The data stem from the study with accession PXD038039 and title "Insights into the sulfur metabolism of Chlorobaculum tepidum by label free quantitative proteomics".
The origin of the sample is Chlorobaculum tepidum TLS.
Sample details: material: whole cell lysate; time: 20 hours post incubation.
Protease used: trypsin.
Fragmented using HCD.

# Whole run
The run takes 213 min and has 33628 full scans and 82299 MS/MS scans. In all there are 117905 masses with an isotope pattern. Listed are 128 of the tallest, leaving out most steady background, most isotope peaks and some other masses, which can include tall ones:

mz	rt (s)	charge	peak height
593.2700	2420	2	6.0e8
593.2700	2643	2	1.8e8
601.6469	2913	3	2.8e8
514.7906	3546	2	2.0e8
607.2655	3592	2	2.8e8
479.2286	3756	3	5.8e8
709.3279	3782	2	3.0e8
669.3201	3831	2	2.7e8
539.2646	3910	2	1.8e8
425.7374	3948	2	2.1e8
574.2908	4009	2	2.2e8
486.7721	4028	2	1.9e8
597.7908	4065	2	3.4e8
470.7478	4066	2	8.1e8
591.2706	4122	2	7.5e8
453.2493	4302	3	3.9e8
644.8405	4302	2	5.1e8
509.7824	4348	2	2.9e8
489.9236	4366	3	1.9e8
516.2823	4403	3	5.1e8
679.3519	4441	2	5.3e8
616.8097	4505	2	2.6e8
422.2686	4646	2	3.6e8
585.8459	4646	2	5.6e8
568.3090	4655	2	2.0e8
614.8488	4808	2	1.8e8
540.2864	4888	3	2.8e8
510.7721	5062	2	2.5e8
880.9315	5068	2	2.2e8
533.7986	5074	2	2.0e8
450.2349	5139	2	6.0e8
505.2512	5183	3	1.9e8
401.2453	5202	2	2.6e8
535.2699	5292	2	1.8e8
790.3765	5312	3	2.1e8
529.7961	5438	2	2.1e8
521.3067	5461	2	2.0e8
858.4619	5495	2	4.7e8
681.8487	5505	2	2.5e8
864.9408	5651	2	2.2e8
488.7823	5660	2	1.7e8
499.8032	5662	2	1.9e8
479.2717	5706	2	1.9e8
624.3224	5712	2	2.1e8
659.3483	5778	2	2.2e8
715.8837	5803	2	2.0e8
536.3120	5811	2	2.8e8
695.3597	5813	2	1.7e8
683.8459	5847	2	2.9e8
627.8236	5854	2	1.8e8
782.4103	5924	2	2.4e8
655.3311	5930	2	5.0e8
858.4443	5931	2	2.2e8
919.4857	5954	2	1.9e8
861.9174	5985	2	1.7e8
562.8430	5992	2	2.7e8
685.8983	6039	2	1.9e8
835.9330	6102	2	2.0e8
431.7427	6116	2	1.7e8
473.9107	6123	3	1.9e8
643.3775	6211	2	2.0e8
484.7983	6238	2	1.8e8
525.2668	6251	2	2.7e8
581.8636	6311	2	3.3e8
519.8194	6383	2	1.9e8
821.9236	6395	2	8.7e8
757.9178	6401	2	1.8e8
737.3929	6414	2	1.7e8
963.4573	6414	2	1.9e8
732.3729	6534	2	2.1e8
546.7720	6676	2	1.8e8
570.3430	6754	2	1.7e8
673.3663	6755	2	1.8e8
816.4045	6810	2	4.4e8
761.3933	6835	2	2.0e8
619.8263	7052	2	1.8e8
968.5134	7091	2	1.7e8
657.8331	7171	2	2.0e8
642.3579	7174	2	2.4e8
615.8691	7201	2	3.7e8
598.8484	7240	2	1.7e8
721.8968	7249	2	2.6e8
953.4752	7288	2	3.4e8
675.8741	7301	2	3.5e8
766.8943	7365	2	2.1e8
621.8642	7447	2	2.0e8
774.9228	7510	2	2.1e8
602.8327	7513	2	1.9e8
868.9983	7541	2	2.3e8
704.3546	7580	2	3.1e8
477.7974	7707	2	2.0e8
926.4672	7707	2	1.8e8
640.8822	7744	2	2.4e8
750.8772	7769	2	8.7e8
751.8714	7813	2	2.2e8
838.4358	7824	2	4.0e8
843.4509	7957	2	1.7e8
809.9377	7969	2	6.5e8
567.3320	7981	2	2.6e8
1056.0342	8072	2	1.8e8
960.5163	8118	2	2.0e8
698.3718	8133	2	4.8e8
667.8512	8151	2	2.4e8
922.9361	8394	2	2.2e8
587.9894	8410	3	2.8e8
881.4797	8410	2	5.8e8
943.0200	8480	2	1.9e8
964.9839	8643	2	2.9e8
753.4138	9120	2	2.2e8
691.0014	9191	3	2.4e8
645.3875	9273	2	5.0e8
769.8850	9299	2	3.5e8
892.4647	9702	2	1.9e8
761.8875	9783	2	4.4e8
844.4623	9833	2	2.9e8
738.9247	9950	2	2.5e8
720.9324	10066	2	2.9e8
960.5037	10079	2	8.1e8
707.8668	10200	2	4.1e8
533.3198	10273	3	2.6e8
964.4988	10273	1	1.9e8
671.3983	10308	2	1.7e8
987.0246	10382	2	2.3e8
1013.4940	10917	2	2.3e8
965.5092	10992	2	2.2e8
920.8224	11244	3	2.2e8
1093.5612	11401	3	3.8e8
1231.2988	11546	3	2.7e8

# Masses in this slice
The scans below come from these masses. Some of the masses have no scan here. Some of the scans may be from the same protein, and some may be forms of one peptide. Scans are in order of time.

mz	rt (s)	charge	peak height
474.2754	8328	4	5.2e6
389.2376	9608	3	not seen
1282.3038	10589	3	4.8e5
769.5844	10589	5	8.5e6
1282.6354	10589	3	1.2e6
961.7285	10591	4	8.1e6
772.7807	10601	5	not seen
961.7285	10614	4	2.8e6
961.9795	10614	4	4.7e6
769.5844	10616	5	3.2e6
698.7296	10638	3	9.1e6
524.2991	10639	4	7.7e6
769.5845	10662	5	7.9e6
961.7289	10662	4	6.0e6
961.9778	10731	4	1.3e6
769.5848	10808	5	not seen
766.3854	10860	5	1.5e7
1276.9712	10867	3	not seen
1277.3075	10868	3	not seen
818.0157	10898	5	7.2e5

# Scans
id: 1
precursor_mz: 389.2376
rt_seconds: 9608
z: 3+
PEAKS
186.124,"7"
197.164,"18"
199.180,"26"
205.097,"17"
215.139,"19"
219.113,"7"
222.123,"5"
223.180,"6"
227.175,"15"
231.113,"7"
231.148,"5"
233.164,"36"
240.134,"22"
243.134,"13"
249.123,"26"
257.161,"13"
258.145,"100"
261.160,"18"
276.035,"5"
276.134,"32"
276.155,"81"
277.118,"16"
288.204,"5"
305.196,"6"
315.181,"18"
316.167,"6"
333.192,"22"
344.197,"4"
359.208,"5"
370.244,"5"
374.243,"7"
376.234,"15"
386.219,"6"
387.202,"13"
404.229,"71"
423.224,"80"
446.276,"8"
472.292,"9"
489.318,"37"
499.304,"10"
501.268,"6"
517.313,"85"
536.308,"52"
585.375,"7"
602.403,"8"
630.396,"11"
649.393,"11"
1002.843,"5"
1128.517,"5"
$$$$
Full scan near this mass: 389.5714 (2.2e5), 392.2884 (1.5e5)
Fragment matches:
y2: 276.155
y3: 423.224
y4: 536.308
y5: 649.393
b2: 186.124
b3: 333.192
b4: 404.229
b5: 517.313
b6: 630.396
y2-H2O: 258.145
b3-H2O: 315.181
b3-NH3: 316.167
b4-H2O: 386.219
b4-NH3: 387.202
b5-H2O: 499.304
a3: 305.196
a4: 376.234
a5: 489.318
a6: 602.403
int(LL-CO): 199.180
int(GF): 205.097
int(FA): 219.113
int(LL): 227.175
int(LF-CO): 233.164
int(FE-CO): 249.123
int(LF): 261.160
int(GFA): 276.134
int(FE): 277.118
int(LLF): 374.243
Plausible peptides:
1. KGFALLLFEK | high, 99%
Protein: Glutamine synthetase (glnA, Q8KCK4)

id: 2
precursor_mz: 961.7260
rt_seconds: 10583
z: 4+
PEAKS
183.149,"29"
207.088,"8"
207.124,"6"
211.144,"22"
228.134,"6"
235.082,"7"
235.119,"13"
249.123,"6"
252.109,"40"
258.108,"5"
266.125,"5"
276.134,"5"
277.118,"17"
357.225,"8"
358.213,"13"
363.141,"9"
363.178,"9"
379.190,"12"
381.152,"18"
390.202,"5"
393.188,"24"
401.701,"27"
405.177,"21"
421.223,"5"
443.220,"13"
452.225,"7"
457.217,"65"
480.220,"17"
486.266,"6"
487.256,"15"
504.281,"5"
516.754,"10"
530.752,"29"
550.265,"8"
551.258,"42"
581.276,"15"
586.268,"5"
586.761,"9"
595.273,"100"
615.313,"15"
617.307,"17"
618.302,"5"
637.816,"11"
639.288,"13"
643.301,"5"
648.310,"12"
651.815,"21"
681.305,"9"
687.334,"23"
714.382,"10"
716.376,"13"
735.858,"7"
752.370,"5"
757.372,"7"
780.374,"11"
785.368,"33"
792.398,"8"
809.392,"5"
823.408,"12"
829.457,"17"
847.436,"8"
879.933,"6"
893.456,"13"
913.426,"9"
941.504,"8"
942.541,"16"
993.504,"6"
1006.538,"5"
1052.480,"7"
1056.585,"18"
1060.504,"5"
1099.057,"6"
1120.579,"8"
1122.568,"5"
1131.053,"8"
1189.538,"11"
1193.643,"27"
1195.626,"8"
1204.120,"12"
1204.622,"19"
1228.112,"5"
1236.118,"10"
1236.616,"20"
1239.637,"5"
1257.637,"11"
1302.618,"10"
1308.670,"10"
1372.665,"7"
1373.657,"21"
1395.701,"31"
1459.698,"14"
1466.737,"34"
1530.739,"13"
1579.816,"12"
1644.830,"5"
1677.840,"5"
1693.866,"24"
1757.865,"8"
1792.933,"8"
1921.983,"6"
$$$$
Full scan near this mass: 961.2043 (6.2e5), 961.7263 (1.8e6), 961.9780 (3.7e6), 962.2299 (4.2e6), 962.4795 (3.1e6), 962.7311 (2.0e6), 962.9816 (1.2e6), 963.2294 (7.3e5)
Fragment matches:
y3: 421.223
y4: 550.265
y5: 681.305
y6: 780.374
y7: 893.456
y8: 1006.538
y9: 1120.579
y10: 1257.637
y11: 1372.665
y12: 1459.698
y13: 1530.739
y15: 1757.865
y19++: 1131.053
y21++: 1236.118
b2: 252.109
b3: 381.152
b4: 480.220
b5: 551.258
b5++: 276.134
b6: 648.310
b7: 785.368
b7++: 393.188
b8: 913.426
b8++: 457.217
b9: 1060.504
b9++: 530.752
b10: 1189.538
b10++: 595.273
b11: 1302.618
b11++: 651.815
b12: 1373.657
b12++: 687.334
b13++: 735.858
b14++: 792.398
b22++: 1236.616
y3-CH4SO: 357.225
y4-CH4SO: 486.266
y5-CH4SO: 617.307
y6-CH4SO: 716.376
y7-CH4SO: 829.457
y8-CH4SO: 942.541
y9-CH4SO: 1056.585
y10-CH4SO: 1193.643
y10-H2O: 1239.637
y11-CH4SO: 1308.670
y12-CH4SO: 1395.701
y13-CH4SO: 1466.737
y14-CH4SO: 1579.816
y15-CH4SO: 1693.866
y16-CH4SO: 1792.933
y19-CH4SO++: 1099.057
y21-CH4SO++: 1204.120
b2-NH3: 235.082
b3-H2O: 363.141
b10-H2O++: 586.268
b10-NH3++: 586.761
b11-NH3++: 643.301
b22-NH3++: 1228.112
a4: 452.225
a7: 757.372
int(PI-CO): 183.149
int(PH-CO): 207.124
int(PI): 211.144
int(QV): 228.134
int(PH): 235.119
int(FE-CO): 249.123
int(EQ): 258.108
int(HQ): 266.125
int(FE): 277.118
int(PIF): 358.213
int(PHQ): 363.178
int(FEI): 390.202
int(QFE): 405.177
int(PIFE): 487.256
int(PIFEQ): 615.313
int(PHQFE): 639.288
int(PIFEQV): 714.382
int(PHQFEI): 752.370
y21-CH4SO++ isotope: 1204.622
Plausible peptides:
1. HNEVAPHQFEIAPIFEQVNLASDHNLLVMEVM[+15.9949]R | high, 98%
Protein: Glutamine synthetase (glnA, Q8KCK4)

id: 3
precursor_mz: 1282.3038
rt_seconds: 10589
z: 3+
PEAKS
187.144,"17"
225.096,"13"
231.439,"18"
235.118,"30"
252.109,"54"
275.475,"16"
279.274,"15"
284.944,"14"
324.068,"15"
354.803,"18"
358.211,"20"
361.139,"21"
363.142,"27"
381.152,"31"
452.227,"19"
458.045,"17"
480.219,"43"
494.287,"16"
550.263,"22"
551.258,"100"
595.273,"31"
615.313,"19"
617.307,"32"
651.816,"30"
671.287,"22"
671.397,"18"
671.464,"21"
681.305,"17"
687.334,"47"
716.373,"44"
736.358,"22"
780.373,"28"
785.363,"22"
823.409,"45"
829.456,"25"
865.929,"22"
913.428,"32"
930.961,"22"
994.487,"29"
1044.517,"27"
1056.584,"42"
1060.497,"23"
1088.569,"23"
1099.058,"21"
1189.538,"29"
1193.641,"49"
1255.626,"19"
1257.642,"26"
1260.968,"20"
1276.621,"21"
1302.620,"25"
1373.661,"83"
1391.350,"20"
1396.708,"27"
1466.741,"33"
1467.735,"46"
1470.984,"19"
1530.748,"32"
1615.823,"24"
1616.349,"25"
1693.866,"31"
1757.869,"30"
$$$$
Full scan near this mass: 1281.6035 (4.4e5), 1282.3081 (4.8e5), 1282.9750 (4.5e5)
Fragment matches:
y4: 550.263
y5: 681.305
y6: 780.373
y10: 1257.642
y13: 1530.748
y15: 1757.869
b2: 252.109
b3: 381.152
b4: 480.219
b5: 551.258
b7: 785.363
b8: 913.428
b9: 1060.497
b10: 1189.538
b10++: 595.273
b11: 1302.620
b11++: 651.816
b12: 1373.661
b12++: 687.334
b15++: 865.929
b17++: 994.487
y5-CH4SO: 617.307
y6-CH4SO: 716.373
y7-CH4SO: 829.456
y9-CH4SO: 1056.584
y10-CH4SO: 1193.641
y13-CH4SO: 1466.741
y15-CH4SO: 1693.866
b3-H2O: 363.142
a4: 452.227
int(PH): 235.118
int(PIF): 358.211
int(PIFEQ): 615.313
y13-CH4SO isotope: 1467.735
Plausible peptides:
1. HNEVAPHQFEIAPIFEQVNLASDHNLLVMEVM[+15.9949]R picked at isotope +1 | fairly high, 90%
2. HNEVAPHQFEIAPIFEQVNLASDHNLLVM[+15.9949]EVMR picked at isotope +1 | very low, 5%
The doubt is over which residue is modified.
Protein: Glutamine synthetase (glnA, Q8KCK4)

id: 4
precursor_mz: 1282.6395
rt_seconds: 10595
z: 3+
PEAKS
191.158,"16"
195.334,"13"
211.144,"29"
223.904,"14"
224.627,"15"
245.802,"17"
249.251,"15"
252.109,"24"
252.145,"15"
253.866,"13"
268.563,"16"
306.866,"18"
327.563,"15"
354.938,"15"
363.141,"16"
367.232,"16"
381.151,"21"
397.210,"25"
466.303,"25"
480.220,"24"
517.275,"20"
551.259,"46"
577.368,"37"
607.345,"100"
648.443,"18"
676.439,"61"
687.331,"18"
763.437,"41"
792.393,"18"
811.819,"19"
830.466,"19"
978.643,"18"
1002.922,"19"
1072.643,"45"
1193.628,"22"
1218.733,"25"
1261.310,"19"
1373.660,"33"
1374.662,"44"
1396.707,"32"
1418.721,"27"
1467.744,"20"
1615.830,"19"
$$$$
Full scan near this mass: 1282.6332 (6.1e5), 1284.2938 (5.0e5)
Fragment matches:
b2: 252.109
b3: 381.151
b4: 480.220
b5: 551.259
b12: 1373.660
b12++: 687.331
b3-H2O: 363.141
b12 isotope: 1374.662
Plausible peptides:
1. HNEVAPHQFEIAPIFEQVNLASDHNLLVM[+15.9949]EVMR picked at isotope +2 | low, 40%
2. HNEVAPHQFEIAPIFEQVNLASDHNLLVMEVM[+15.9949]R picked at isotope +2 | very low, 20%
The doubt is over which residue is modified.
Protein: Glutamine synthetase (glnA, Q8KCK4), if the peptide is right

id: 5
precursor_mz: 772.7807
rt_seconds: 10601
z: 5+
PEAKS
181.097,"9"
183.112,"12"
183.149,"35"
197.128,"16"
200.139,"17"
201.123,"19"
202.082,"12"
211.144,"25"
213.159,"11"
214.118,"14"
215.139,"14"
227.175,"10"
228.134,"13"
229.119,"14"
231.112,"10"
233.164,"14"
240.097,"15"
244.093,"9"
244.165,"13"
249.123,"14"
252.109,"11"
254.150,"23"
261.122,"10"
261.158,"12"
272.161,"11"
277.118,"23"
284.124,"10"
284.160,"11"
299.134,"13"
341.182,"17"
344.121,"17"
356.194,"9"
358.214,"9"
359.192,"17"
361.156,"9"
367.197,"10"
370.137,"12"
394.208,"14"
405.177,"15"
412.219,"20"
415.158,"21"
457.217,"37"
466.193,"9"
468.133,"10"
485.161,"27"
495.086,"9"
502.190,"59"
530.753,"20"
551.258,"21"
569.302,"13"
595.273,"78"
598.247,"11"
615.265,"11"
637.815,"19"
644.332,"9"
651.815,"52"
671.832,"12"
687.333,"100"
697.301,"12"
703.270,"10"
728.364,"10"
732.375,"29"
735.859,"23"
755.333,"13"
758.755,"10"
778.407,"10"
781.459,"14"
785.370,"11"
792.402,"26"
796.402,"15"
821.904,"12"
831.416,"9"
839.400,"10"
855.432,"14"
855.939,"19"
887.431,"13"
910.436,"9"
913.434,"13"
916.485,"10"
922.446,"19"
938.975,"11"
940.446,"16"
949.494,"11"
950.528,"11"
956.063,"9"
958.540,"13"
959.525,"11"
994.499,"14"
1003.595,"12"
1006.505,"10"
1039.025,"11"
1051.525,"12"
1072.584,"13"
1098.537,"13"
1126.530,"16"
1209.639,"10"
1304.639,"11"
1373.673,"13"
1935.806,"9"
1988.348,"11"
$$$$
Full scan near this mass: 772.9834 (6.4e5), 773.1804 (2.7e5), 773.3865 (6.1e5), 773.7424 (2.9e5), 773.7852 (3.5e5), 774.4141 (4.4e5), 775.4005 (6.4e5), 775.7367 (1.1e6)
Relative to scan 2, the neutral mass is about 15.99 Da heavier. Recurring here: that scan's b8++, b9++, b10++, b11++, b12, b12++, b13++ and b14++. Shifted by that mass: that scan's y5 to 697.301.
Fragment matches:
y5: 697.301
y15++: 887.431
b2: 252.109
b5: 551.258
b7: 785.370
b8: 913.434
b8++: 457.217
b9++: 530.753
b10++: 595.273
b11++: 651.815
b12: 1373.673
b12++: 687.333
b13++: 735.859
b14++: 792.402
b17++: 994.499
y6-CH4SO: 732.375
y8-CH4SO: 958.540
y9-CH4SO: 1072.584
y10-CH4SO: 1209.639
y14-NH3++: 821.904
y15-CH4SO++: 855.432
int(LAS-H2O): 254.150
int(LAS): 272.161
int(PIF): 358.214
int(QFE): 405.177
y15-CH4SO++ isotope: 855.939
Plausible peptides:
1. HNEVAPHQFEIAPIFEQVNLASDHNLLVM[+15.9949]EVM[+15.9949]R | fairly high, 90%
Protein: Glutamine synthetase (glnA, Q8KCK4)

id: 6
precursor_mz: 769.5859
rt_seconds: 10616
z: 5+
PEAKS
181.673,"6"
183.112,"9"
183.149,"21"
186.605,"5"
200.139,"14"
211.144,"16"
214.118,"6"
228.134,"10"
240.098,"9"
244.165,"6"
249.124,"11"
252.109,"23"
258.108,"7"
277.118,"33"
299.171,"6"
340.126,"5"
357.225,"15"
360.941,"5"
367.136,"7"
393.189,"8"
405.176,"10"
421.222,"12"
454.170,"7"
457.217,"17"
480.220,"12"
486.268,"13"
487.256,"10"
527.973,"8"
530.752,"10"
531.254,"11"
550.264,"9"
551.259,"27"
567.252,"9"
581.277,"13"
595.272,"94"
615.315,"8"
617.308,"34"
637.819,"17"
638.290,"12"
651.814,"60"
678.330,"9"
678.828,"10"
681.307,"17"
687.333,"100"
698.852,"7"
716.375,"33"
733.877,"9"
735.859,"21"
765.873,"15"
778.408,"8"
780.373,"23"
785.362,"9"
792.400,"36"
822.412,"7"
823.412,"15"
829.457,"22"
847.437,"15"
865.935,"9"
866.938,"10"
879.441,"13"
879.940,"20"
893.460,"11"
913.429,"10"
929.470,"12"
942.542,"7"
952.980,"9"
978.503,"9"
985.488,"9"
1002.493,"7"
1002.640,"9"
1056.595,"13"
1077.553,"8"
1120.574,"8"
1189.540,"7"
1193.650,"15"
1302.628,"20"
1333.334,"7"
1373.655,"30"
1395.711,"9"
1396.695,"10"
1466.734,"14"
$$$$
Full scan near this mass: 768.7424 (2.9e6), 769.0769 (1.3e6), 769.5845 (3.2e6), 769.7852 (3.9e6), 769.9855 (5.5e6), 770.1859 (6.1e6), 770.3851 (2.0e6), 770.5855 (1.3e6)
The same neutral mass as scan 2, in a different charge state. The peaks in common include that scan's b13++, b14++, y3, y4, y5, y6, y7 and y9.
Fragment matches:
y3: 421.222
y4: 550.264
y5: 681.307
y6: 780.373
y7: 893.460
y9: 1120.574
y13++: 765.873
y14++: 822.412
y15++: 879.441
b2: 252.109
b4: 480.220
b5: 551.259
b7: 785.362
b7++: 393.189
b8: 913.429
b8++: 457.217
b9++: 530.752
b10: 1189.540
b10++: 595.272
b11: 1302.628
b11++: 651.814
b12: 1373.655
b12++: 687.333
b13++: 735.859
b14++: 792.400
b15++: 865.935
y3-CH4SO: 357.225
y4-CH4SO: 486.268
y5-CH4SO: 617.308
y6-CH4SO: 716.375
y7-CH4SO: 829.457
y8-CH4SO: 942.542
y10-CH4SO: 1193.650
y12-CH4SO: 1395.711
y13-CH4SO: 1466.734
y13-CH4SO++: 733.877
y15-CH4SO++: 847.437
b12-H2O++: 678.330
b12-NH3++: 678.828
b17-H2O++: 985.488
int(PI-CO): 183.149
int(QV-CO): 200.139
int(PI): 211.144
int(VN): 214.118
int(QV): 228.134
int(EQ-H2O): 240.098
int(FE-CO): 249.124
int(EQ): 258.108
int(FE): 277.118
int(NLA): 299.171
int(SDH): 340.126
int(DHN): 367.136
int(QFE): 405.176
int(SDHN): 454.170
int(PIFE): 487.256
int(PIFEQ): 615.315
b9++ isotope: 531.254
y15++ isotope: 879.940
Plausible peptides:
1. HNEVAPHQFEIAPIFEQVNLASDHNLLVMEVM[+15.9949]R | high, 98%
Protein: Glutamine synthetase (glnA, Q8KCK4)

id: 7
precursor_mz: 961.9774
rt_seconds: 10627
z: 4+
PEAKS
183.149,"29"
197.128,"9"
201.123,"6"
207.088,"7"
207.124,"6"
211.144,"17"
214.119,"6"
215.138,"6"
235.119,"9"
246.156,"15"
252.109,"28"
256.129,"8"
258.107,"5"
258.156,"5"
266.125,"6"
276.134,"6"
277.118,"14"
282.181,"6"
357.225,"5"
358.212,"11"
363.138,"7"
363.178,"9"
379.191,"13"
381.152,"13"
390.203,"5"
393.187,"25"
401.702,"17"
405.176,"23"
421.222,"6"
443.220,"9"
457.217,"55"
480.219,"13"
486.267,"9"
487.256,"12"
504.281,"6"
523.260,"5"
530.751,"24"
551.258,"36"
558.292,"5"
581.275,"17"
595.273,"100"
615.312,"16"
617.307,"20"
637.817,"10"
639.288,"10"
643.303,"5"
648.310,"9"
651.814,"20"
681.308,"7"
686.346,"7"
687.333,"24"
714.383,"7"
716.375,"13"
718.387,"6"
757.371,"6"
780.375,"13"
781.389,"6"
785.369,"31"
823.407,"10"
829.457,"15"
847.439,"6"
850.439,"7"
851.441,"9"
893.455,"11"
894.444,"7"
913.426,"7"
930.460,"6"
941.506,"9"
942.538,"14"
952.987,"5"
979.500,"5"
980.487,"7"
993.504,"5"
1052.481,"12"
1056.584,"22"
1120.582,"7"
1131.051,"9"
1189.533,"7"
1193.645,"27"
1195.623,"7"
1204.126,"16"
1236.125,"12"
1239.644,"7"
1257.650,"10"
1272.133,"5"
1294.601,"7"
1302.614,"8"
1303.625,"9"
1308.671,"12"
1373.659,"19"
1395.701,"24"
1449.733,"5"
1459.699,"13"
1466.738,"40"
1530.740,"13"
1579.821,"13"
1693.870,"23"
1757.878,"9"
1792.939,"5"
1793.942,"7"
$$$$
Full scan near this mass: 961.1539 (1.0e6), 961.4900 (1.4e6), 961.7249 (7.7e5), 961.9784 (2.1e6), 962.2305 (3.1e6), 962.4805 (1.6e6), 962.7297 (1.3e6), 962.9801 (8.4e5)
Fragment matches:
y3: 421.222
y5: 681.308
y6: 780.375
y7: 893.455
y9: 1120.582
y10: 1257.650
y12: 1459.699
y13: 1530.740
y15: 1757.878
y19++: 1131.051
y21++: 1236.125
b2: 252.109
b3: 381.152
b4: 480.219
b5: 551.258
b5++: 276.134
b6: 648.310
b7: 785.369
b7++: 393.187
b8: 913.426
b8++: 457.217
b9++: 530.751
b10: 1189.533
b10++: 595.273
b11: 1302.614
b11++: 651.814
b12: 1373.659
b12++: 687.333
b16++: 930.460
y2-CH4SO: 258.156
y3-CH4SO: 357.225
y4-CH4SO: 486.267
y5-CH4SO: 617.307
y6-CH4SO: 716.375
y7-CH4SO: 829.457
y8-CH4SO: 942.538
y9-CH4SO: 1056.584
y10-CH4SO: 1193.645
y11-CH4SO: 1308.671
y12-CH4SO: 1395.701
y13-CH4SO: 1466.738
y14-CH4SO: 1579.821
y15-CH4SO: 1693.870
y16-CH4SO: 1792.939
y21-CH4SO++: 1204.126
b3-H2O: 363.138
b11-NH3++: 643.303
a5: 523.260
a7: 757.371
int(PI-CO): 183.149
int(PH-CO): 207.124
int(PI): 211.144
int(VN): 214.119
int(PH): 235.119
int(EQ): 258.107
int(HQ): 266.125
int(FE): 277.118
int(IAP): 282.181
int(PIF): 358.212
int(PHQ): 363.178
int(FEI): 390.203
int(QFE): 405.176
int(PIFE): 487.256
int(PIFEQ): 615.312
int(PHQFE): 639.288
int(PIFEQV): 714.383
b11 isotope: 1303.625
y16-CH4SO isotope: 1793.942
Plausible peptides:
1. HNEVAPHQFEIAPIFEQVNLASDHNLLVMEVM[+15.9949]R picked at isotope +1 | fairly high, 85%
2. HNEVAPHQFEIAPIFEQVNLASDHNLLVM[+15.9949]EVMR picked at isotope +1 | very low, 10%
The doubt is over which residue is modified.
Protein: Glutamine synthetase (glnA, Q8KCK4)

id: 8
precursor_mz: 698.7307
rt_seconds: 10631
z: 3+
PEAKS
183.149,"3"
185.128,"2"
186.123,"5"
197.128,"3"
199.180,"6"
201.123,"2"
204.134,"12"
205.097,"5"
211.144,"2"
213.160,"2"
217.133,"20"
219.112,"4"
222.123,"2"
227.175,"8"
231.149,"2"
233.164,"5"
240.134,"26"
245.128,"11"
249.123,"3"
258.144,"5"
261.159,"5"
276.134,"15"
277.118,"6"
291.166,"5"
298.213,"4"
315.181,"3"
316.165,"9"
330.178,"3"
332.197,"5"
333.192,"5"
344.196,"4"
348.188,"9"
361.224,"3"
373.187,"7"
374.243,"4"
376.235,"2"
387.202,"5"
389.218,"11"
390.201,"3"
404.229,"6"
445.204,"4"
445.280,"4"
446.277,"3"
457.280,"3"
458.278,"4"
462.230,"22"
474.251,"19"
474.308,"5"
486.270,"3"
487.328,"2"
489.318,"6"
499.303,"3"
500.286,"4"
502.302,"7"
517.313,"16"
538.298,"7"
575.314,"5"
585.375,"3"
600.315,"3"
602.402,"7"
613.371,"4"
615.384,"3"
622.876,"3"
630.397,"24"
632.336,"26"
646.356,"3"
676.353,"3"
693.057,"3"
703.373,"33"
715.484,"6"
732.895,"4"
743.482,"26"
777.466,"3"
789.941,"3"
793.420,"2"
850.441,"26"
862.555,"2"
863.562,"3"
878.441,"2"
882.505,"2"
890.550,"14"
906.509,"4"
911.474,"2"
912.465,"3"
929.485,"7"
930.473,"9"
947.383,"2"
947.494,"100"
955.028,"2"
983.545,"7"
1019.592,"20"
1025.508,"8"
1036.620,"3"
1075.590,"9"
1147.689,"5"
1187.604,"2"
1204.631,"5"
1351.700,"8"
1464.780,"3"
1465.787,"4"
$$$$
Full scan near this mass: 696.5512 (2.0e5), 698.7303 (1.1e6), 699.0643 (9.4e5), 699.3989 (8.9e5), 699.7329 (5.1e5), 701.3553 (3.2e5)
Compared with scan 1, the neutral mass is about 928.48 Da heavier. The peaks in common include scan 1's b2, b3, b4, b5 and b6. Shifted by that mass: scan 1's y2 to 1204.631 (y12 here), y3 to 1351.700 (y13 here), y4 to 1464.780 (y14 here).
Fragment matches:
y2: 204.134
y3: 291.166
y4: 348.188
y5: 462.230
y6: 575.314
y7: 632.336
y8: 703.373
y9: 850.441
y10: 947.494
y10++: 474.251
y11: 1075.590
y11++: 538.298
y12: 1204.631
y13: 1351.700
y13++: 676.353
y14: 1464.780
y14++: 732.895
y18++: 955.028
y19++: 983.545
b2: 186.123
b3: 333.192
b4: 404.229
b5: 517.313
b6: 630.397
b7: 743.482
b8: 890.550
b9: 1019.592
b10: 1147.689
b11++: 622.876
y4-H2O: 330.178
y5-NH3: 445.204
y10-H2O: 929.485
y10-NH3: 930.473
y12-NH3: 1187.604
b3-H2O: 315.181
b3-NH3: 316.165
b4-NH3: 387.202
b5-H2O: 499.303
b5-NH3: 500.286
b6-NH3: 613.371
a4: 376.235
a5: 489.318
a6: 602.402
a7: 715.484
a8: 862.555
precursor-NH3+++: 693.057
int(AL): 185.128
int(LL-CO): 199.180
int(GF): 205.097
int(PF-CO): 217.133
int(FA): 219.112
int(LL): 227.175
int(LF-CO): 233.164
int(EK-H2O): 240.134
int(PF): 245.128
int(FE-CO): 249.123
int(EK): 258.144
int(LF): 261.159
int(GFA): 276.134
int(FE): 277.118
int(ALL): 298.213
int(FAL): 332.197
int(PFAG): 373.187
int(LLF): 374.243
int(GFAL): 389.218
int(LFE): 390.201
int(FALL): 445.280
int(PFAGI): 486.270
int(LLLF): 487.328
int(PFAGIN): 600.315
a8 isotope: 863.562
y14 isotope: 1465.787
Plausible peptides:
1. KGFALLLFEKPFAGINGSGK | high, 99%
Protein: Glutamine synthetase (glnA, Q8KCK4)

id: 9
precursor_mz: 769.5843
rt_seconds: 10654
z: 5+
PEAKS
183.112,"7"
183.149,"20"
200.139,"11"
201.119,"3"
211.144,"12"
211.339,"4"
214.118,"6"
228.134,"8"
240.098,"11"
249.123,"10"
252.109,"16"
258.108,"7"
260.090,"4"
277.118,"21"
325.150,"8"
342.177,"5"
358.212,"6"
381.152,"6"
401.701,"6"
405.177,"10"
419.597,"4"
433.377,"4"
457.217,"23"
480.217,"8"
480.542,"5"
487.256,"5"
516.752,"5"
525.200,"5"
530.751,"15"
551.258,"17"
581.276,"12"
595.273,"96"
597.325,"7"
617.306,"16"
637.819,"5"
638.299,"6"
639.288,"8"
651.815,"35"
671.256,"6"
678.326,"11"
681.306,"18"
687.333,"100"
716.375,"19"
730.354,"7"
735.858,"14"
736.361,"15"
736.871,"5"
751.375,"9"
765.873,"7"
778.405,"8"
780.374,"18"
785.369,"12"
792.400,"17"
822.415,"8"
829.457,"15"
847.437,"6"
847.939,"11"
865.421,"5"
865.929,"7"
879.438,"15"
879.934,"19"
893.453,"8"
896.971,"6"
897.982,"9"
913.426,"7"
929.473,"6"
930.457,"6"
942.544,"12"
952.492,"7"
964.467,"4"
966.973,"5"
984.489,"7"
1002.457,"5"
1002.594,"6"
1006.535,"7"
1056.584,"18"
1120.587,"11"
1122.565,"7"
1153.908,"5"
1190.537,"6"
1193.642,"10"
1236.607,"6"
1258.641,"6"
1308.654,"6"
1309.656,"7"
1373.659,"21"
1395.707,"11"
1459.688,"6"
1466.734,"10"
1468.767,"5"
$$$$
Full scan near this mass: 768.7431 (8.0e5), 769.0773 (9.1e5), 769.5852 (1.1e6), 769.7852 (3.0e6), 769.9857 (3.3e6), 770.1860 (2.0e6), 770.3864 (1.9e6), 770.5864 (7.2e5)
The same precursor as scan 6. Recurring here: that scan's b15++, y5, y6, y7, y9, y13++, y14++ and y15++.
Fragment matches:
y5: 681.306
y6: 780.374
y7: 893.453
y8: 1006.535
y9: 1120.587
y12++: 730.354
y13++: 765.873
y14++: 822.415
y15++: 879.438
b2: 252.109
b3: 381.152
b4: 480.217
b5: 551.258
b7: 785.369
b8: 913.426
b8++: 457.217
b9++: 530.751
b10++: 595.273
b11++: 651.815
b12: 1373.659
b12++: 687.333
b13++: 735.858
b14++: 792.400
b15++: 865.929
b16++: 930.457
b22++: 1236.607
b26+++: 984.489
y5-CH4SO: 617.306
y6-CH4SO: 716.375
y7-CH4SO: 829.457
y8-CH4SO: 942.544
y9-CH4SO: 1056.584
y10-CH4SO: 1193.642
y12-CH4SO: 1395.707
y13-CH4SO: 1466.734
y15-CH4SO++: 847.437
b12-H2O++: 678.326
int(PI-CO): 183.149
int(QV-CO): 200.139
int(PI): 211.144
int(VN): 214.118
int(QV): 228.134
int(EQ-H2O): 240.098
int(FE-CO): 249.123
int(EQ): 258.108
int(FE): 277.118
int(QVN): 342.177
int(PIF): 358.212
int(QFE): 405.177
int(PIFE): 487.256
int(PHQFE): 639.288
b13++ isotope: 736.361
y15-CH4SO++ isotope: 847.939
y15++ isotope: 879.934
Plausible peptides:
1. HNEVAPHQFEIAPIFEQVNLASDHNLLVMEVM[+15.9949]R | low, 60%
2. HNEVAPHQFEIAPIFEQVNLASDHNLLVM[+15.9949]EVMR | very low, 35%
The doubt is over which residue is modified.
Protein: Glutamine synthetase (glnA, Q8KCK4)

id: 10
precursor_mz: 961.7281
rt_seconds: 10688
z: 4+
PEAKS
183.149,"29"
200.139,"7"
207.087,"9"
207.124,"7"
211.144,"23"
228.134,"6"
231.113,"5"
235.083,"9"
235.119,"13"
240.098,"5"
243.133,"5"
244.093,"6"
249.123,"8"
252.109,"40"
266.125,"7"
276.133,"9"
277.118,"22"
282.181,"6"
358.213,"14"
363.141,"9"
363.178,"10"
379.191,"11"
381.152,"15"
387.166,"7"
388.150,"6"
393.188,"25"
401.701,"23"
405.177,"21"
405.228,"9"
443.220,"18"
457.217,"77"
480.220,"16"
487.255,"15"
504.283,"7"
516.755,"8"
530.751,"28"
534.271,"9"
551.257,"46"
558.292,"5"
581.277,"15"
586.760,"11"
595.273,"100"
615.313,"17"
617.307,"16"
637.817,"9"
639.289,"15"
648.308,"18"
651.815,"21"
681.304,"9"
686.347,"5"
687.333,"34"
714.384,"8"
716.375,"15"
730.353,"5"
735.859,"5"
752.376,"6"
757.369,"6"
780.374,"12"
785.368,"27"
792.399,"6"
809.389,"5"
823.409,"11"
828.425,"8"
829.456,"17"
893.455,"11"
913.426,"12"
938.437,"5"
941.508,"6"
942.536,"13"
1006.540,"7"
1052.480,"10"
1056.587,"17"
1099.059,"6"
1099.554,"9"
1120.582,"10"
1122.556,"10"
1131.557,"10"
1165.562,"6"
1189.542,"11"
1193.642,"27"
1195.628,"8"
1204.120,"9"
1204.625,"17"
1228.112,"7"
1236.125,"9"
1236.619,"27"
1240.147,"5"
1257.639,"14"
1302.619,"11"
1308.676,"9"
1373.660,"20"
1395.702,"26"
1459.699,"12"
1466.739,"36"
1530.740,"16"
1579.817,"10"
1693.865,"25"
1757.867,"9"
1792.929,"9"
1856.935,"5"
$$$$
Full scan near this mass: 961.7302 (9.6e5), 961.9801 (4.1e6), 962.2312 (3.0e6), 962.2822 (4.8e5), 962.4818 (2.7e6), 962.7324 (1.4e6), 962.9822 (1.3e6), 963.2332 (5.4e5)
The same precursor as scan 2, but 2 min later. A modification may sit on another residue here, which would move the fragments between the two sites. The peaks in common include scan 2's y7, y8, y9, y10, y12, y13, y15 and y21++.
Fragment matches:
y3: 405.228
y4: 534.271
y5: 681.304
y6: 780.374
y7: 893.455
y8: 1006.540
y9: 1120.582
y10: 1257.639
y12: 1459.699
y12++: 730.353
y13: 1530.740
y15: 1757.867
y16: 1856.935
y21++: 1236.125
b2: 252.109
b3: 381.152
b4: 480.220
b5: 551.257
b5++: 276.133
b6: 648.308
b7: 785.368
b7++: 393.188
b8: 913.426
b8++: 457.217
b9++: 530.751
b10: 1189.542
b10++: 595.273
b11: 1302.619
b11++: 651.815
b12: 1373.660
b12++: 687.333
b13++: 735.859
b14++: 792.399
b22++: 1236.619
y5-CH4SO: 617.307
y6-CH4SO: 716.375
y7-CH4SO: 829.456
y9-CH4SO: 1056.587
y10-CH4SO: 1193.642
y11-CH4SO: 1308.676
y12-CH4SO: 1395.702
y13-CH4SO: 1466.739
y14-CH4SO: 1579.817
y15-CH4SO: 1693.865
y16-CH4SO: 1792.929
y21-CH4SO++: 1204.120
b2-NH3: 235.083
b3-H2O: 363.141
b10-NH3++: 586.760
b22-NH3++: 1228.112
a7: 757.369
int(PI-CO): 183.149
int(QV-CO): 200.139
int(PH-CO): 207.124
int(PI): 211.144
int(QV): 228.134
int(PH): 235.119
int(EI): 243.133
int(NE): 244.093
int(FE-CO): 249.123
int(HQ): 266.125
int(FE): 277.118
int(IAP): 282.181
int(PIF): 358.213
int(PHQ): 363.178
int(QFE-H2O): 387.166
int(QFE): 405.177
int(PIFE): 487.255
int(PIFEQ): 615.313
int(PHQFE): 639.289
int(PIFEQV): 714.384
int(PHQFEI): 752.376
y21-CH4SO++ isotope: 1204.625
Plausible peptides:
1. HNEVAPHQFEIAPIFEQVNLASDHNLLVM[+15.9949]EVMR | high, 98%
Protein: Glutamine synthetase (glnA, Q8KCK4)

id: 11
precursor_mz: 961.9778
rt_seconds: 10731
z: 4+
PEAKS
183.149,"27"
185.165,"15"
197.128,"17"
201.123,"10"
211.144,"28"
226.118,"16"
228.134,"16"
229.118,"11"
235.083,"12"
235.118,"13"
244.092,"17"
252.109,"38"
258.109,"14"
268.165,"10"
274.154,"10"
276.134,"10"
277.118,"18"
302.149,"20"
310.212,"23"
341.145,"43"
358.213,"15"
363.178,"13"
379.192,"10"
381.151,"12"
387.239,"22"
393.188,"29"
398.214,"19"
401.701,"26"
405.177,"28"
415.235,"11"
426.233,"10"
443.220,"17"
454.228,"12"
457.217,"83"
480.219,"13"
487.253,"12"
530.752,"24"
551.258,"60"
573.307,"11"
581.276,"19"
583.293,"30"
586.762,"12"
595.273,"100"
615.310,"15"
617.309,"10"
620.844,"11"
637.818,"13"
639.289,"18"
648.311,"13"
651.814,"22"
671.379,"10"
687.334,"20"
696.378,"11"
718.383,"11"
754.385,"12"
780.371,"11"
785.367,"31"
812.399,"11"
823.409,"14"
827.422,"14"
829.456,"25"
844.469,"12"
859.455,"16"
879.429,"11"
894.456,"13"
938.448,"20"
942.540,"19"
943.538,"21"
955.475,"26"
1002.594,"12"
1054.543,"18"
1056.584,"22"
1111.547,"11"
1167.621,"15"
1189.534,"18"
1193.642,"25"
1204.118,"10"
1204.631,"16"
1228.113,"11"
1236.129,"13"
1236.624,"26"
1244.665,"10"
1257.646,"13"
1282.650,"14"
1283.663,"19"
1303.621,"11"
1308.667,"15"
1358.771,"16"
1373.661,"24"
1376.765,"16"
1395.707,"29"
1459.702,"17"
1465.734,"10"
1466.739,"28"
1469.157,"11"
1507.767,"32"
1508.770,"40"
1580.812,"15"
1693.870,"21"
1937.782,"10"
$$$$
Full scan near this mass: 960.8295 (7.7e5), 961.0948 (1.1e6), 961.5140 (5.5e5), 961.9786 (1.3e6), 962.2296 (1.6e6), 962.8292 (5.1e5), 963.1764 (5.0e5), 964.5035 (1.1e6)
Fragment matches:
y6: 780.371
y10: 1257.646
y12: 1459.702
y15++: 879.429
y21++: 1236.624
y25++: 1466.739
b2: 252.109
b3: 381.151
b4: 480.219
b5: 551.258
b5++: 276.134
b6: 648.311
b7: 785.367
b7++: 393.188
b8++: 457.217
b9++: 530.752
b10: 1189.534
b10++: 595.273
b11++: 651.814
b12: 1373.661
b12++: 687.334
y5-CH4SO: 617.309
y7-CH4SO: 829.456
y8-CH4SO: 942.540
y9-CH4SO: 1056.584
y10-CH4SO: 1193.642
y11-CH4SO: 1308.667
y12-CH4SO: 1395.707
y15-CH4SO: 1693.870
b2-NH3: 235.083
b10-NH3++: 586.762
b22-H2O++: 1228.113
int(VAP): 268.165
int(PIF): 358.213
int(PHQ): 363.178
int(QFE): 405.177
int(PIFE): 487.253
int(PHQFE): 639.289
y8-CH4SO isotope: 943.538
Plausible peptides:
1. HNEVAPHQFEIAPIFEQ[+0.9840]VNLASDHNLLVMEVM[+15.9949]R | very low, 15%
2. HNEVAPHQFEIAPIFEQVNLASDHNLLVMEVM[+15.9949]R picked at isotope +1 | very low, 10%
3. HNEVAPHQFEIAPIFEQVN[+0.9840]LASDHNLLVMEVM[+15.9949]R | very low, 10%
Protein: Glutamine synthetase (glnA, Q8KCK4), if the peptide is right

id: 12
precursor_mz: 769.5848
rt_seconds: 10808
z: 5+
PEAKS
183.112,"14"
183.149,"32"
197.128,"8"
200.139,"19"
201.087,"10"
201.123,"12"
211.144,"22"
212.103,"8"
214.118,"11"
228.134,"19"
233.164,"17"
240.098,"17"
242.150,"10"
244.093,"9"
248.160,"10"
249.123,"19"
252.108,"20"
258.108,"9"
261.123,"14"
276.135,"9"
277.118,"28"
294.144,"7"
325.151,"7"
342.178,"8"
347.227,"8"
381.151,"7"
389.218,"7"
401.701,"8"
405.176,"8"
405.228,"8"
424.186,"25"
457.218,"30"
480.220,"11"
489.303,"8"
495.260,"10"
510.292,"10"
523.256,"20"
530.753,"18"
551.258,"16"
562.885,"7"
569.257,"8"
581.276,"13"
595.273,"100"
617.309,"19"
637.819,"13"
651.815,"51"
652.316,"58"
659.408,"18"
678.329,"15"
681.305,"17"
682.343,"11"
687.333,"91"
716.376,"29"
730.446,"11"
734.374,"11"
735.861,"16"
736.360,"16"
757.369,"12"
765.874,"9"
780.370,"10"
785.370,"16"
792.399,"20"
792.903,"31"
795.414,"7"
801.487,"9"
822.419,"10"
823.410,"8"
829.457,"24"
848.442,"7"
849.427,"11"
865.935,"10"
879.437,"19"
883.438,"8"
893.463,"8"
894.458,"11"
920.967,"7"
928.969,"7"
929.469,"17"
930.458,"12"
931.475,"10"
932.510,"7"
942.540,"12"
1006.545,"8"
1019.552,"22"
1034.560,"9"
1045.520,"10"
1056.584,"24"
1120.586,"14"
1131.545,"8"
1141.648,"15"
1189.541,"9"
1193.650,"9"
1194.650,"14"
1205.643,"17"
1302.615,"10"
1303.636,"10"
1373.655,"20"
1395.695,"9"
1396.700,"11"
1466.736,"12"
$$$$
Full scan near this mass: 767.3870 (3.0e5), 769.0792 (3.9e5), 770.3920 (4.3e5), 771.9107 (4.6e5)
The same neutral mass as scan 10, in a different charge state, but 2 min later. Recurring here: that scan's b13++, b14++, y3, y5, y6, y7, y8 and y9.
Fragment matches:
y3: 405.228
y5: 681.305
y6: 780.370
y7: 893.463
y8: 1006.545
y9: 1120.586
y13++: 765.874
y14++: 822.419
y15++: 879.437
y16++: 928.969
b2: 252.108
b3: 381.151
b4: 480.220
b5: 551.258
b5++: 276.135
b7: 785.370
b8++: 457.218
b9++: 530.753
b10: 1189.541
b10++: 595.273
b11: 1302.615
b11++: 651.815
b12: 1373.655
b12++: 687.333
b13++: 735.861
b14++: 792.399
b15++: 865.935
b16++: 930.458
b19+++: 734.374
y5-CH4SO: 617.309
y6-CH4SO: 716.376
y7-CH4SO: 829.457
y8-CH4SO: 942.540
y8-NH3++: 495.260
y9-CH4SO: 1056.584
y10-CH4SO: 1193.650
y13-CH4SO: 1466.736
y13-NH3++: 757.369
b12-H2O++: 678.329
int(QVN): 342.178
int(QFE): 405.176
b11++ isotope: 652.316
b13++ isotope: 736.360
b14++ isotope: 792.903
Plausible peptides:
1. HNEVAPHQFEIAPIFEQVNLASDHNLLVM[+15.9949]EVMR | fairly high, 90%
2. HNEVAPHQFEIAPIFEQVNLASDHNLLVMEVM[+15.9949]R | very low, 10%
The doubt is over which residue is modified.
Protein: Glutamine synthetase (glnA, Q8KCK4)
Apparently also in the isolation window: FIQTGIAEANMISMAAGLATIGK [z=3] - b3 389.218, y5 489.303, y7 659.408, y8 730.446, y9 801.487, y11 1019.552

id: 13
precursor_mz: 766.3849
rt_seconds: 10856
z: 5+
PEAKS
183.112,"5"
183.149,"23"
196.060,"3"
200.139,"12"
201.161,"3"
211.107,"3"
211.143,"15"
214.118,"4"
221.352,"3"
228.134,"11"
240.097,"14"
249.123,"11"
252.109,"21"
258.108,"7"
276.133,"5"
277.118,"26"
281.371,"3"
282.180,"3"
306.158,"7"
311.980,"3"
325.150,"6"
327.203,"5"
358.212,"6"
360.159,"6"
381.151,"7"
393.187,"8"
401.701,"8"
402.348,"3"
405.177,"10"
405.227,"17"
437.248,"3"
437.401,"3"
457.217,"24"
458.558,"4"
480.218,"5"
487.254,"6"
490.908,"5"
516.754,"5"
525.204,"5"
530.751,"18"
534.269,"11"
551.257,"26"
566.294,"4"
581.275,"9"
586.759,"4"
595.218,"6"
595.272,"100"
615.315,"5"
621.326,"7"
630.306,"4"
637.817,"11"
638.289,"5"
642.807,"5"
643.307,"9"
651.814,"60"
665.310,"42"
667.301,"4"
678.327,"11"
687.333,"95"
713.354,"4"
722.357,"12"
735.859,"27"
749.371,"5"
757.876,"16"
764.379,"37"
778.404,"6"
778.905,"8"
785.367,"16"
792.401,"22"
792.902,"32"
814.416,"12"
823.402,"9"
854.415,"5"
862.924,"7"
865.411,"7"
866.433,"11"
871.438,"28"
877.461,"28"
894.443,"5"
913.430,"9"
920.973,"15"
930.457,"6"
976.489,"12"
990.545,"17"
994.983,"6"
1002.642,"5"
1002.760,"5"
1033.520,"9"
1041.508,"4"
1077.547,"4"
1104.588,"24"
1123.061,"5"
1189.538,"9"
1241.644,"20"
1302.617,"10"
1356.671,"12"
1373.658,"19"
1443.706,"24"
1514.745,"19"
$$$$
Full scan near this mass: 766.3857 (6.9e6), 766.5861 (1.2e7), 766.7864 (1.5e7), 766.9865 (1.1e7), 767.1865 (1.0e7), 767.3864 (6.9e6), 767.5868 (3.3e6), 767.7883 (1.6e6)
Relative to scan 2, this peptide measures about 15.99 Da lighter. Shared peaks include that scan's b10, b10++, b11, b11++, b12, b12++, b13++ and b14++. Moved by the same mass: scan 2's y3 to 405.227, y4 to 534.269, y5 to 665.310, y6 to 764.379, y7 to 877.461.
Fragment matches:
y2: 306.158
y3: 405.227
y4: 534.269
y5: 665.310
y6: 764.379
y7: 877.461
y8: 990.545
y9: 1104.588
y10: 1241.644
y10++: 621.326
y11: 1356.671
y12: 1443.706
y12++: 722.357
y13: 1514.745
y13++: 757.876
y14++: 814.416
y15++: 871.438
y16++: 920.973
y19++: 1123.061
b2: 252.109
b3: 381.151
b4: 480.218
b5: 551.257
b5++: 276.133
b7: 785.367
b7++: 393.187
b8: 913.430
b8++: 457.217
b9++: 530.751
b10: 1189.538
b10++: 595.272
b11: 1302.617
b11++: 651.814
b12: 1373.658
b12++: 687.333
b12+++: 458.558
b13++: 735.859
b13+++: 490.908
b14++: 792.401
b16++: 930.457
y12-H2O++: 713.354
y15-NH3++: 862.924
y17-NH3++: 976.489
b10-NH3++: 586.759
b11-H2O++: 642.807
b12-H2O++: 678.327
int(PI-CO): 183.149
int(QV-CO): 200.139
int(PI): 211.143
int(VN): 214.118
int(QV): 228.134
int(EQ-H2O): 240.097
int(FE-CO): 249.123
int(EQ): 258.108
int(FE): 277.118
int(IAP): 282.180
int(VNL): 327.203
int(PIF): 358.212
int(VME): 360.159
int(QFE): 405.177
int(PIFE): 487.254
int(PIFEQ): 615.315
b14++ isotope: 792.902
Plausible peptides:
1. HNEVAPHQFEIAPIFEQVNLASDHNLLVMEVMR | high, 99%
Protein: Glutamine synthetase (glnA, Q8KCK4)

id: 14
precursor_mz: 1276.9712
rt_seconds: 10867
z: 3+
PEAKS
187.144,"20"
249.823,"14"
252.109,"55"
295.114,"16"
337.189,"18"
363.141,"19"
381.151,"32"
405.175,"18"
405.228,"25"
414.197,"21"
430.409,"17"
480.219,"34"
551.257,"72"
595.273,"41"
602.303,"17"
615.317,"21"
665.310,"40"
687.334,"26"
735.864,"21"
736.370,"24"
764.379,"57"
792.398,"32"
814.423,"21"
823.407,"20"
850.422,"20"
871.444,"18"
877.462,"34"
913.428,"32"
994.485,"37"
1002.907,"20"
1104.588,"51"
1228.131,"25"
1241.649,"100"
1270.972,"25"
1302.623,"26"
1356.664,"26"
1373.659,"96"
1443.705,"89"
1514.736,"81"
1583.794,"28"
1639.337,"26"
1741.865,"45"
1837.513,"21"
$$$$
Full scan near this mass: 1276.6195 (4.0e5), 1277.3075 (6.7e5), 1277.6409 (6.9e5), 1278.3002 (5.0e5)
Fragment matches:
y3: 405.228
y5: 665.310
y6: 764.379
y7: 877.462
y9: 1104.588
y10: 1241.649
y11: 1356.664
y12: 1443.705
y13: 1514.736
y14++: 814.423
y15: 1741.865
y15++: 871.444
y21++: 1228.131
y28++: 1639.337
b2: 252.109
b3: 381.151
b4: 480.219
b5: 551.257
b8: 913.428
b10++: 595.273
b11: 1302.623
b12: 1373.659
b12++: 687.334
b13++: 735.864
b14: 1583.794
b14++: 792.398
b17++: 994.485
b3-H2O: 363.141
precursor-NH3+++: 1270.972
int(QFE): 405.175
int(NEVA): 414.197
int(PIFEQ): 615.317
b13++ isotope: 736.370
Plausible peptides:
1. HNEVAPHQFEIAPIFEQVNLASDHNLLVMEVMR picked at isotope +1 | high, 99%
Protein: Glutamine synthetase (glnA, Q8KCK4)

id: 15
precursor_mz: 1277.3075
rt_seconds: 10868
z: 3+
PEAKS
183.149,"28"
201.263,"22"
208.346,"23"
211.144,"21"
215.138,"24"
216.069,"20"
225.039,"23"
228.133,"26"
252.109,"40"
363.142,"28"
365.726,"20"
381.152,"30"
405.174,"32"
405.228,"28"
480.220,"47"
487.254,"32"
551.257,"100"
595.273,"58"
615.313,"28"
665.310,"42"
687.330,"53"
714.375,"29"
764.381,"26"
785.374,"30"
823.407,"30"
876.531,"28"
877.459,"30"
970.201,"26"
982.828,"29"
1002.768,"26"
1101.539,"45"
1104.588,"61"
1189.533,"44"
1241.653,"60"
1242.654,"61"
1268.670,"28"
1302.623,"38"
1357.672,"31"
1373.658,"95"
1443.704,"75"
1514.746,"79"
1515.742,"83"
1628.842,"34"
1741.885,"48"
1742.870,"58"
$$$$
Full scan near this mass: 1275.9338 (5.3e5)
Fragment matches:
y3: 405.228
y5: 665.310
y6: 764.381
y7: 877.459
y9: 1104.588
y10: 1241.653
y12: 1443.704
y13: 1514.746
y15: 1741.885
b2: 252.109
b3: 381.152
b4: 480.220
b5: 551.257
b7: 785.374
b10: 1189.533
b10++: 595.273
b11: 1302.623
b12: 1373.658
b12++: 687.330
b3-H2O: 363.142
int(PI-CO): 183.149
int(PI): 211.144
int(QV): 228.133
int(QFE): 405.174
int(PIFE): 487.254
int(PIFEQ): 615.313
y10 isotope: 1242.654
y13 isotope: 1515.742
Plausible peptides:
1. HNEVAPHQFEIAPIFEQVNLASDHNLLVMEVMR picked at isotope +2 | medium, 80%
2. HNEVAPHQFEIAPIFEQVN[+0.9840]LASDHNLLVMEVMR picked at isotope +1 | very low, 15%
Deamidation and a 13C precursor both add about 1 Da.
Protein: Glutamine synthetase (glnA, Q8KCK4)

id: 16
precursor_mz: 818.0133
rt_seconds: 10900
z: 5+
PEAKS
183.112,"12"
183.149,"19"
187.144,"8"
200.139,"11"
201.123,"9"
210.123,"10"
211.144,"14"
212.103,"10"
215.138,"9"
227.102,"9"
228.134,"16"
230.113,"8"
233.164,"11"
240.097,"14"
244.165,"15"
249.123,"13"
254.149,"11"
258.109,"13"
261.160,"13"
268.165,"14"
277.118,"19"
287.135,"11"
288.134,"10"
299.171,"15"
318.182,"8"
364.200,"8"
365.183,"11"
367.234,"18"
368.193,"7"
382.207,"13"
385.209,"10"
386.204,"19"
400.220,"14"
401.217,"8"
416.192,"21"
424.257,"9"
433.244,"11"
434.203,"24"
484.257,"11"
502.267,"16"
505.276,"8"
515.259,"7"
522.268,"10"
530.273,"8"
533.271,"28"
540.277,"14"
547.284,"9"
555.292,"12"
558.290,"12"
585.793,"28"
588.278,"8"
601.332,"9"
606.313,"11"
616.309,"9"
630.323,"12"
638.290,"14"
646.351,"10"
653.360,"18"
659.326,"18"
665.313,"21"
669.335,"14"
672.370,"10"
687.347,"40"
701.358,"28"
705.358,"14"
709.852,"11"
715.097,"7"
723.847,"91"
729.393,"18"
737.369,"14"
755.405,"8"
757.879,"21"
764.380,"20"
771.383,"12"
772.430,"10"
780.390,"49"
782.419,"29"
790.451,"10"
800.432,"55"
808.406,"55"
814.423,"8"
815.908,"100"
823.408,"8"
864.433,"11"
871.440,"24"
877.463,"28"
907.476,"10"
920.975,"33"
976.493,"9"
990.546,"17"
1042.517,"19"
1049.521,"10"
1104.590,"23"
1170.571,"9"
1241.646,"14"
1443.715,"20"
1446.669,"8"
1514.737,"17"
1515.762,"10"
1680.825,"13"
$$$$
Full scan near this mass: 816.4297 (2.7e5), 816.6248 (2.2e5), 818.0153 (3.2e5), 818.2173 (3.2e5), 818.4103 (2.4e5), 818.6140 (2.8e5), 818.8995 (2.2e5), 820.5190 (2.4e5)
Fragment matches:
y5: 665.313
y6: 764.380
y7: 877.463
y8: 990.546
y9: 1104.590
y10: 1241.646
y12: 1443.715
y13: 1514.737
y13++: 757.879
y14++: 814.423
y15++: 871.440
y18++: 1049.521
b6: 737.369
b7: 808.406
b9: 1042.517
b10: 1170.571
b10++: 585.793
b11++: 659.326
b12++: 723.847
b13++: 780.390
b14++: 815.908
b15++: 864.433
b16++: 920.975
y17-NH3++: 976.493
b13-H2O++: 771.383
int(PI-CO): 183.149
int(QV-CO): 200.139
int(PI): 211.144
int(QV): 228.134
int(EQ-CO): 230.113
int(IF-CO): 233.164
int(EQ-H2O): 240.097
int(FE-CO): 249.123
int(EQ): 258.109
int(IF): 261.160
int(VAP): 268.165
int(FE): 277.118
int(NLA): 299.171
int(NLAS): 386.204
Plausible peptides:
1. TRHNEVAPHQFEIAPIFEQVNLASDHNLLVMEVMR picked at isotope +1 | fairly high, 90%
Protein: Glutamine synthetase (glnA, Q8KCK4)

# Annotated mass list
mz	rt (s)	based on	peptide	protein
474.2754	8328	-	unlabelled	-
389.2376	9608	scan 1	KGFALLLFEK	glnA
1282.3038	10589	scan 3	HNEVAPHQFEIAPIFEQVNLASDHNLLVMEVM[+15.9949]R picked at isotope +1 (site uncertain)	glnA
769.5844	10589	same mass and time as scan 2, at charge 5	HNEVAPHQFEIAPIFEQVNLASDHNLLVMEVM[+15.9949]R	glnA
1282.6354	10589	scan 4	HNEVAPHQFEIAPIFEQVNLASDHNLLVM[+15.9949]EVMR picked at isotope +2 (only a guess)	glnA, if the peptide is right
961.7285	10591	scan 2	HNEVAPHQFEIAPIFEQVNLASDHNLLVMEVM[+15.9949]R	glnA
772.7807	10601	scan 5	HNEVAPHQFEIAPIFEQVNLASDHNLLVM[+15.9949]EVM[+15.9949]R	glnA
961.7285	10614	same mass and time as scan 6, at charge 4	HNEVAPHQFEIAPIFEQVNLASDHNLLVMEVM[+15.9949]R	glnA
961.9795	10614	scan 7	HNEVAPHQFEIAPIFEQVNLASDHNLLVMEVM[+15.9949]R picked at isotope +1 (site uncertain)	glnA
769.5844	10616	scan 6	HNEVAPHQFEIAPIFEQVNLASDHNLLVMEVM[+15.9949]R	glnA
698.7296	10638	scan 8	KGFALLLFEKPFAGINGSGK	glnA
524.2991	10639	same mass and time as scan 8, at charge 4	KGFALLLFEKPFAGINGSGK	glnA
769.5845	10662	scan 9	HNEVAPHQFEIAPIFEQVNLASDHNLLVMEVM[+15.9949]R (site uncertain)	glnA
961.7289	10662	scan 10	HNEVAPHQFEIAPIFEQVNLASDHNLLVM[+15.9949]EVMR	glnA
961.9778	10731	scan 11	HNEVAPHQFEIAPIFEQ[+0.9840]VNLASDHNLLVMEVM[+15.9949]R (only a guess)	glnA, if the peptide is right
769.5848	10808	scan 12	HNEVAPHQFEIAPIFEQVNLASDHNLLVM[+15.9949]EVMR (site uncertain)	glnA
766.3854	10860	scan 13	HNEVAPHQFEIAPIFEQVNLASDHNLLVMEVMR	glnA
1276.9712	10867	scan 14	HNEVAPHQFEIAPIFEQVNLASDHNLLVMEVMR picked at isotope +1	glnA
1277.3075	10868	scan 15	HNEVAPHQFEIAPIFEQVNLASDHNLLVMEVMR picked at isotope +2 (uncertain)	glnA
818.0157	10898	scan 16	TRHNEVAPHQFEIAPIFEQVNLASDHNLLVMEVMR picked at isotope +1	glnA

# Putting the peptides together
- Scans 1, 2, 3, 5, 6, 7, 8, 9, 10, 12, 13, 14, 15 and 16: 4 peptides of Glutamine synthetase (glnA, Q8KCK4). These scans cover residues 269-303 and 309-328 of its 714 residues. Scans 4 and 11 may belong here too.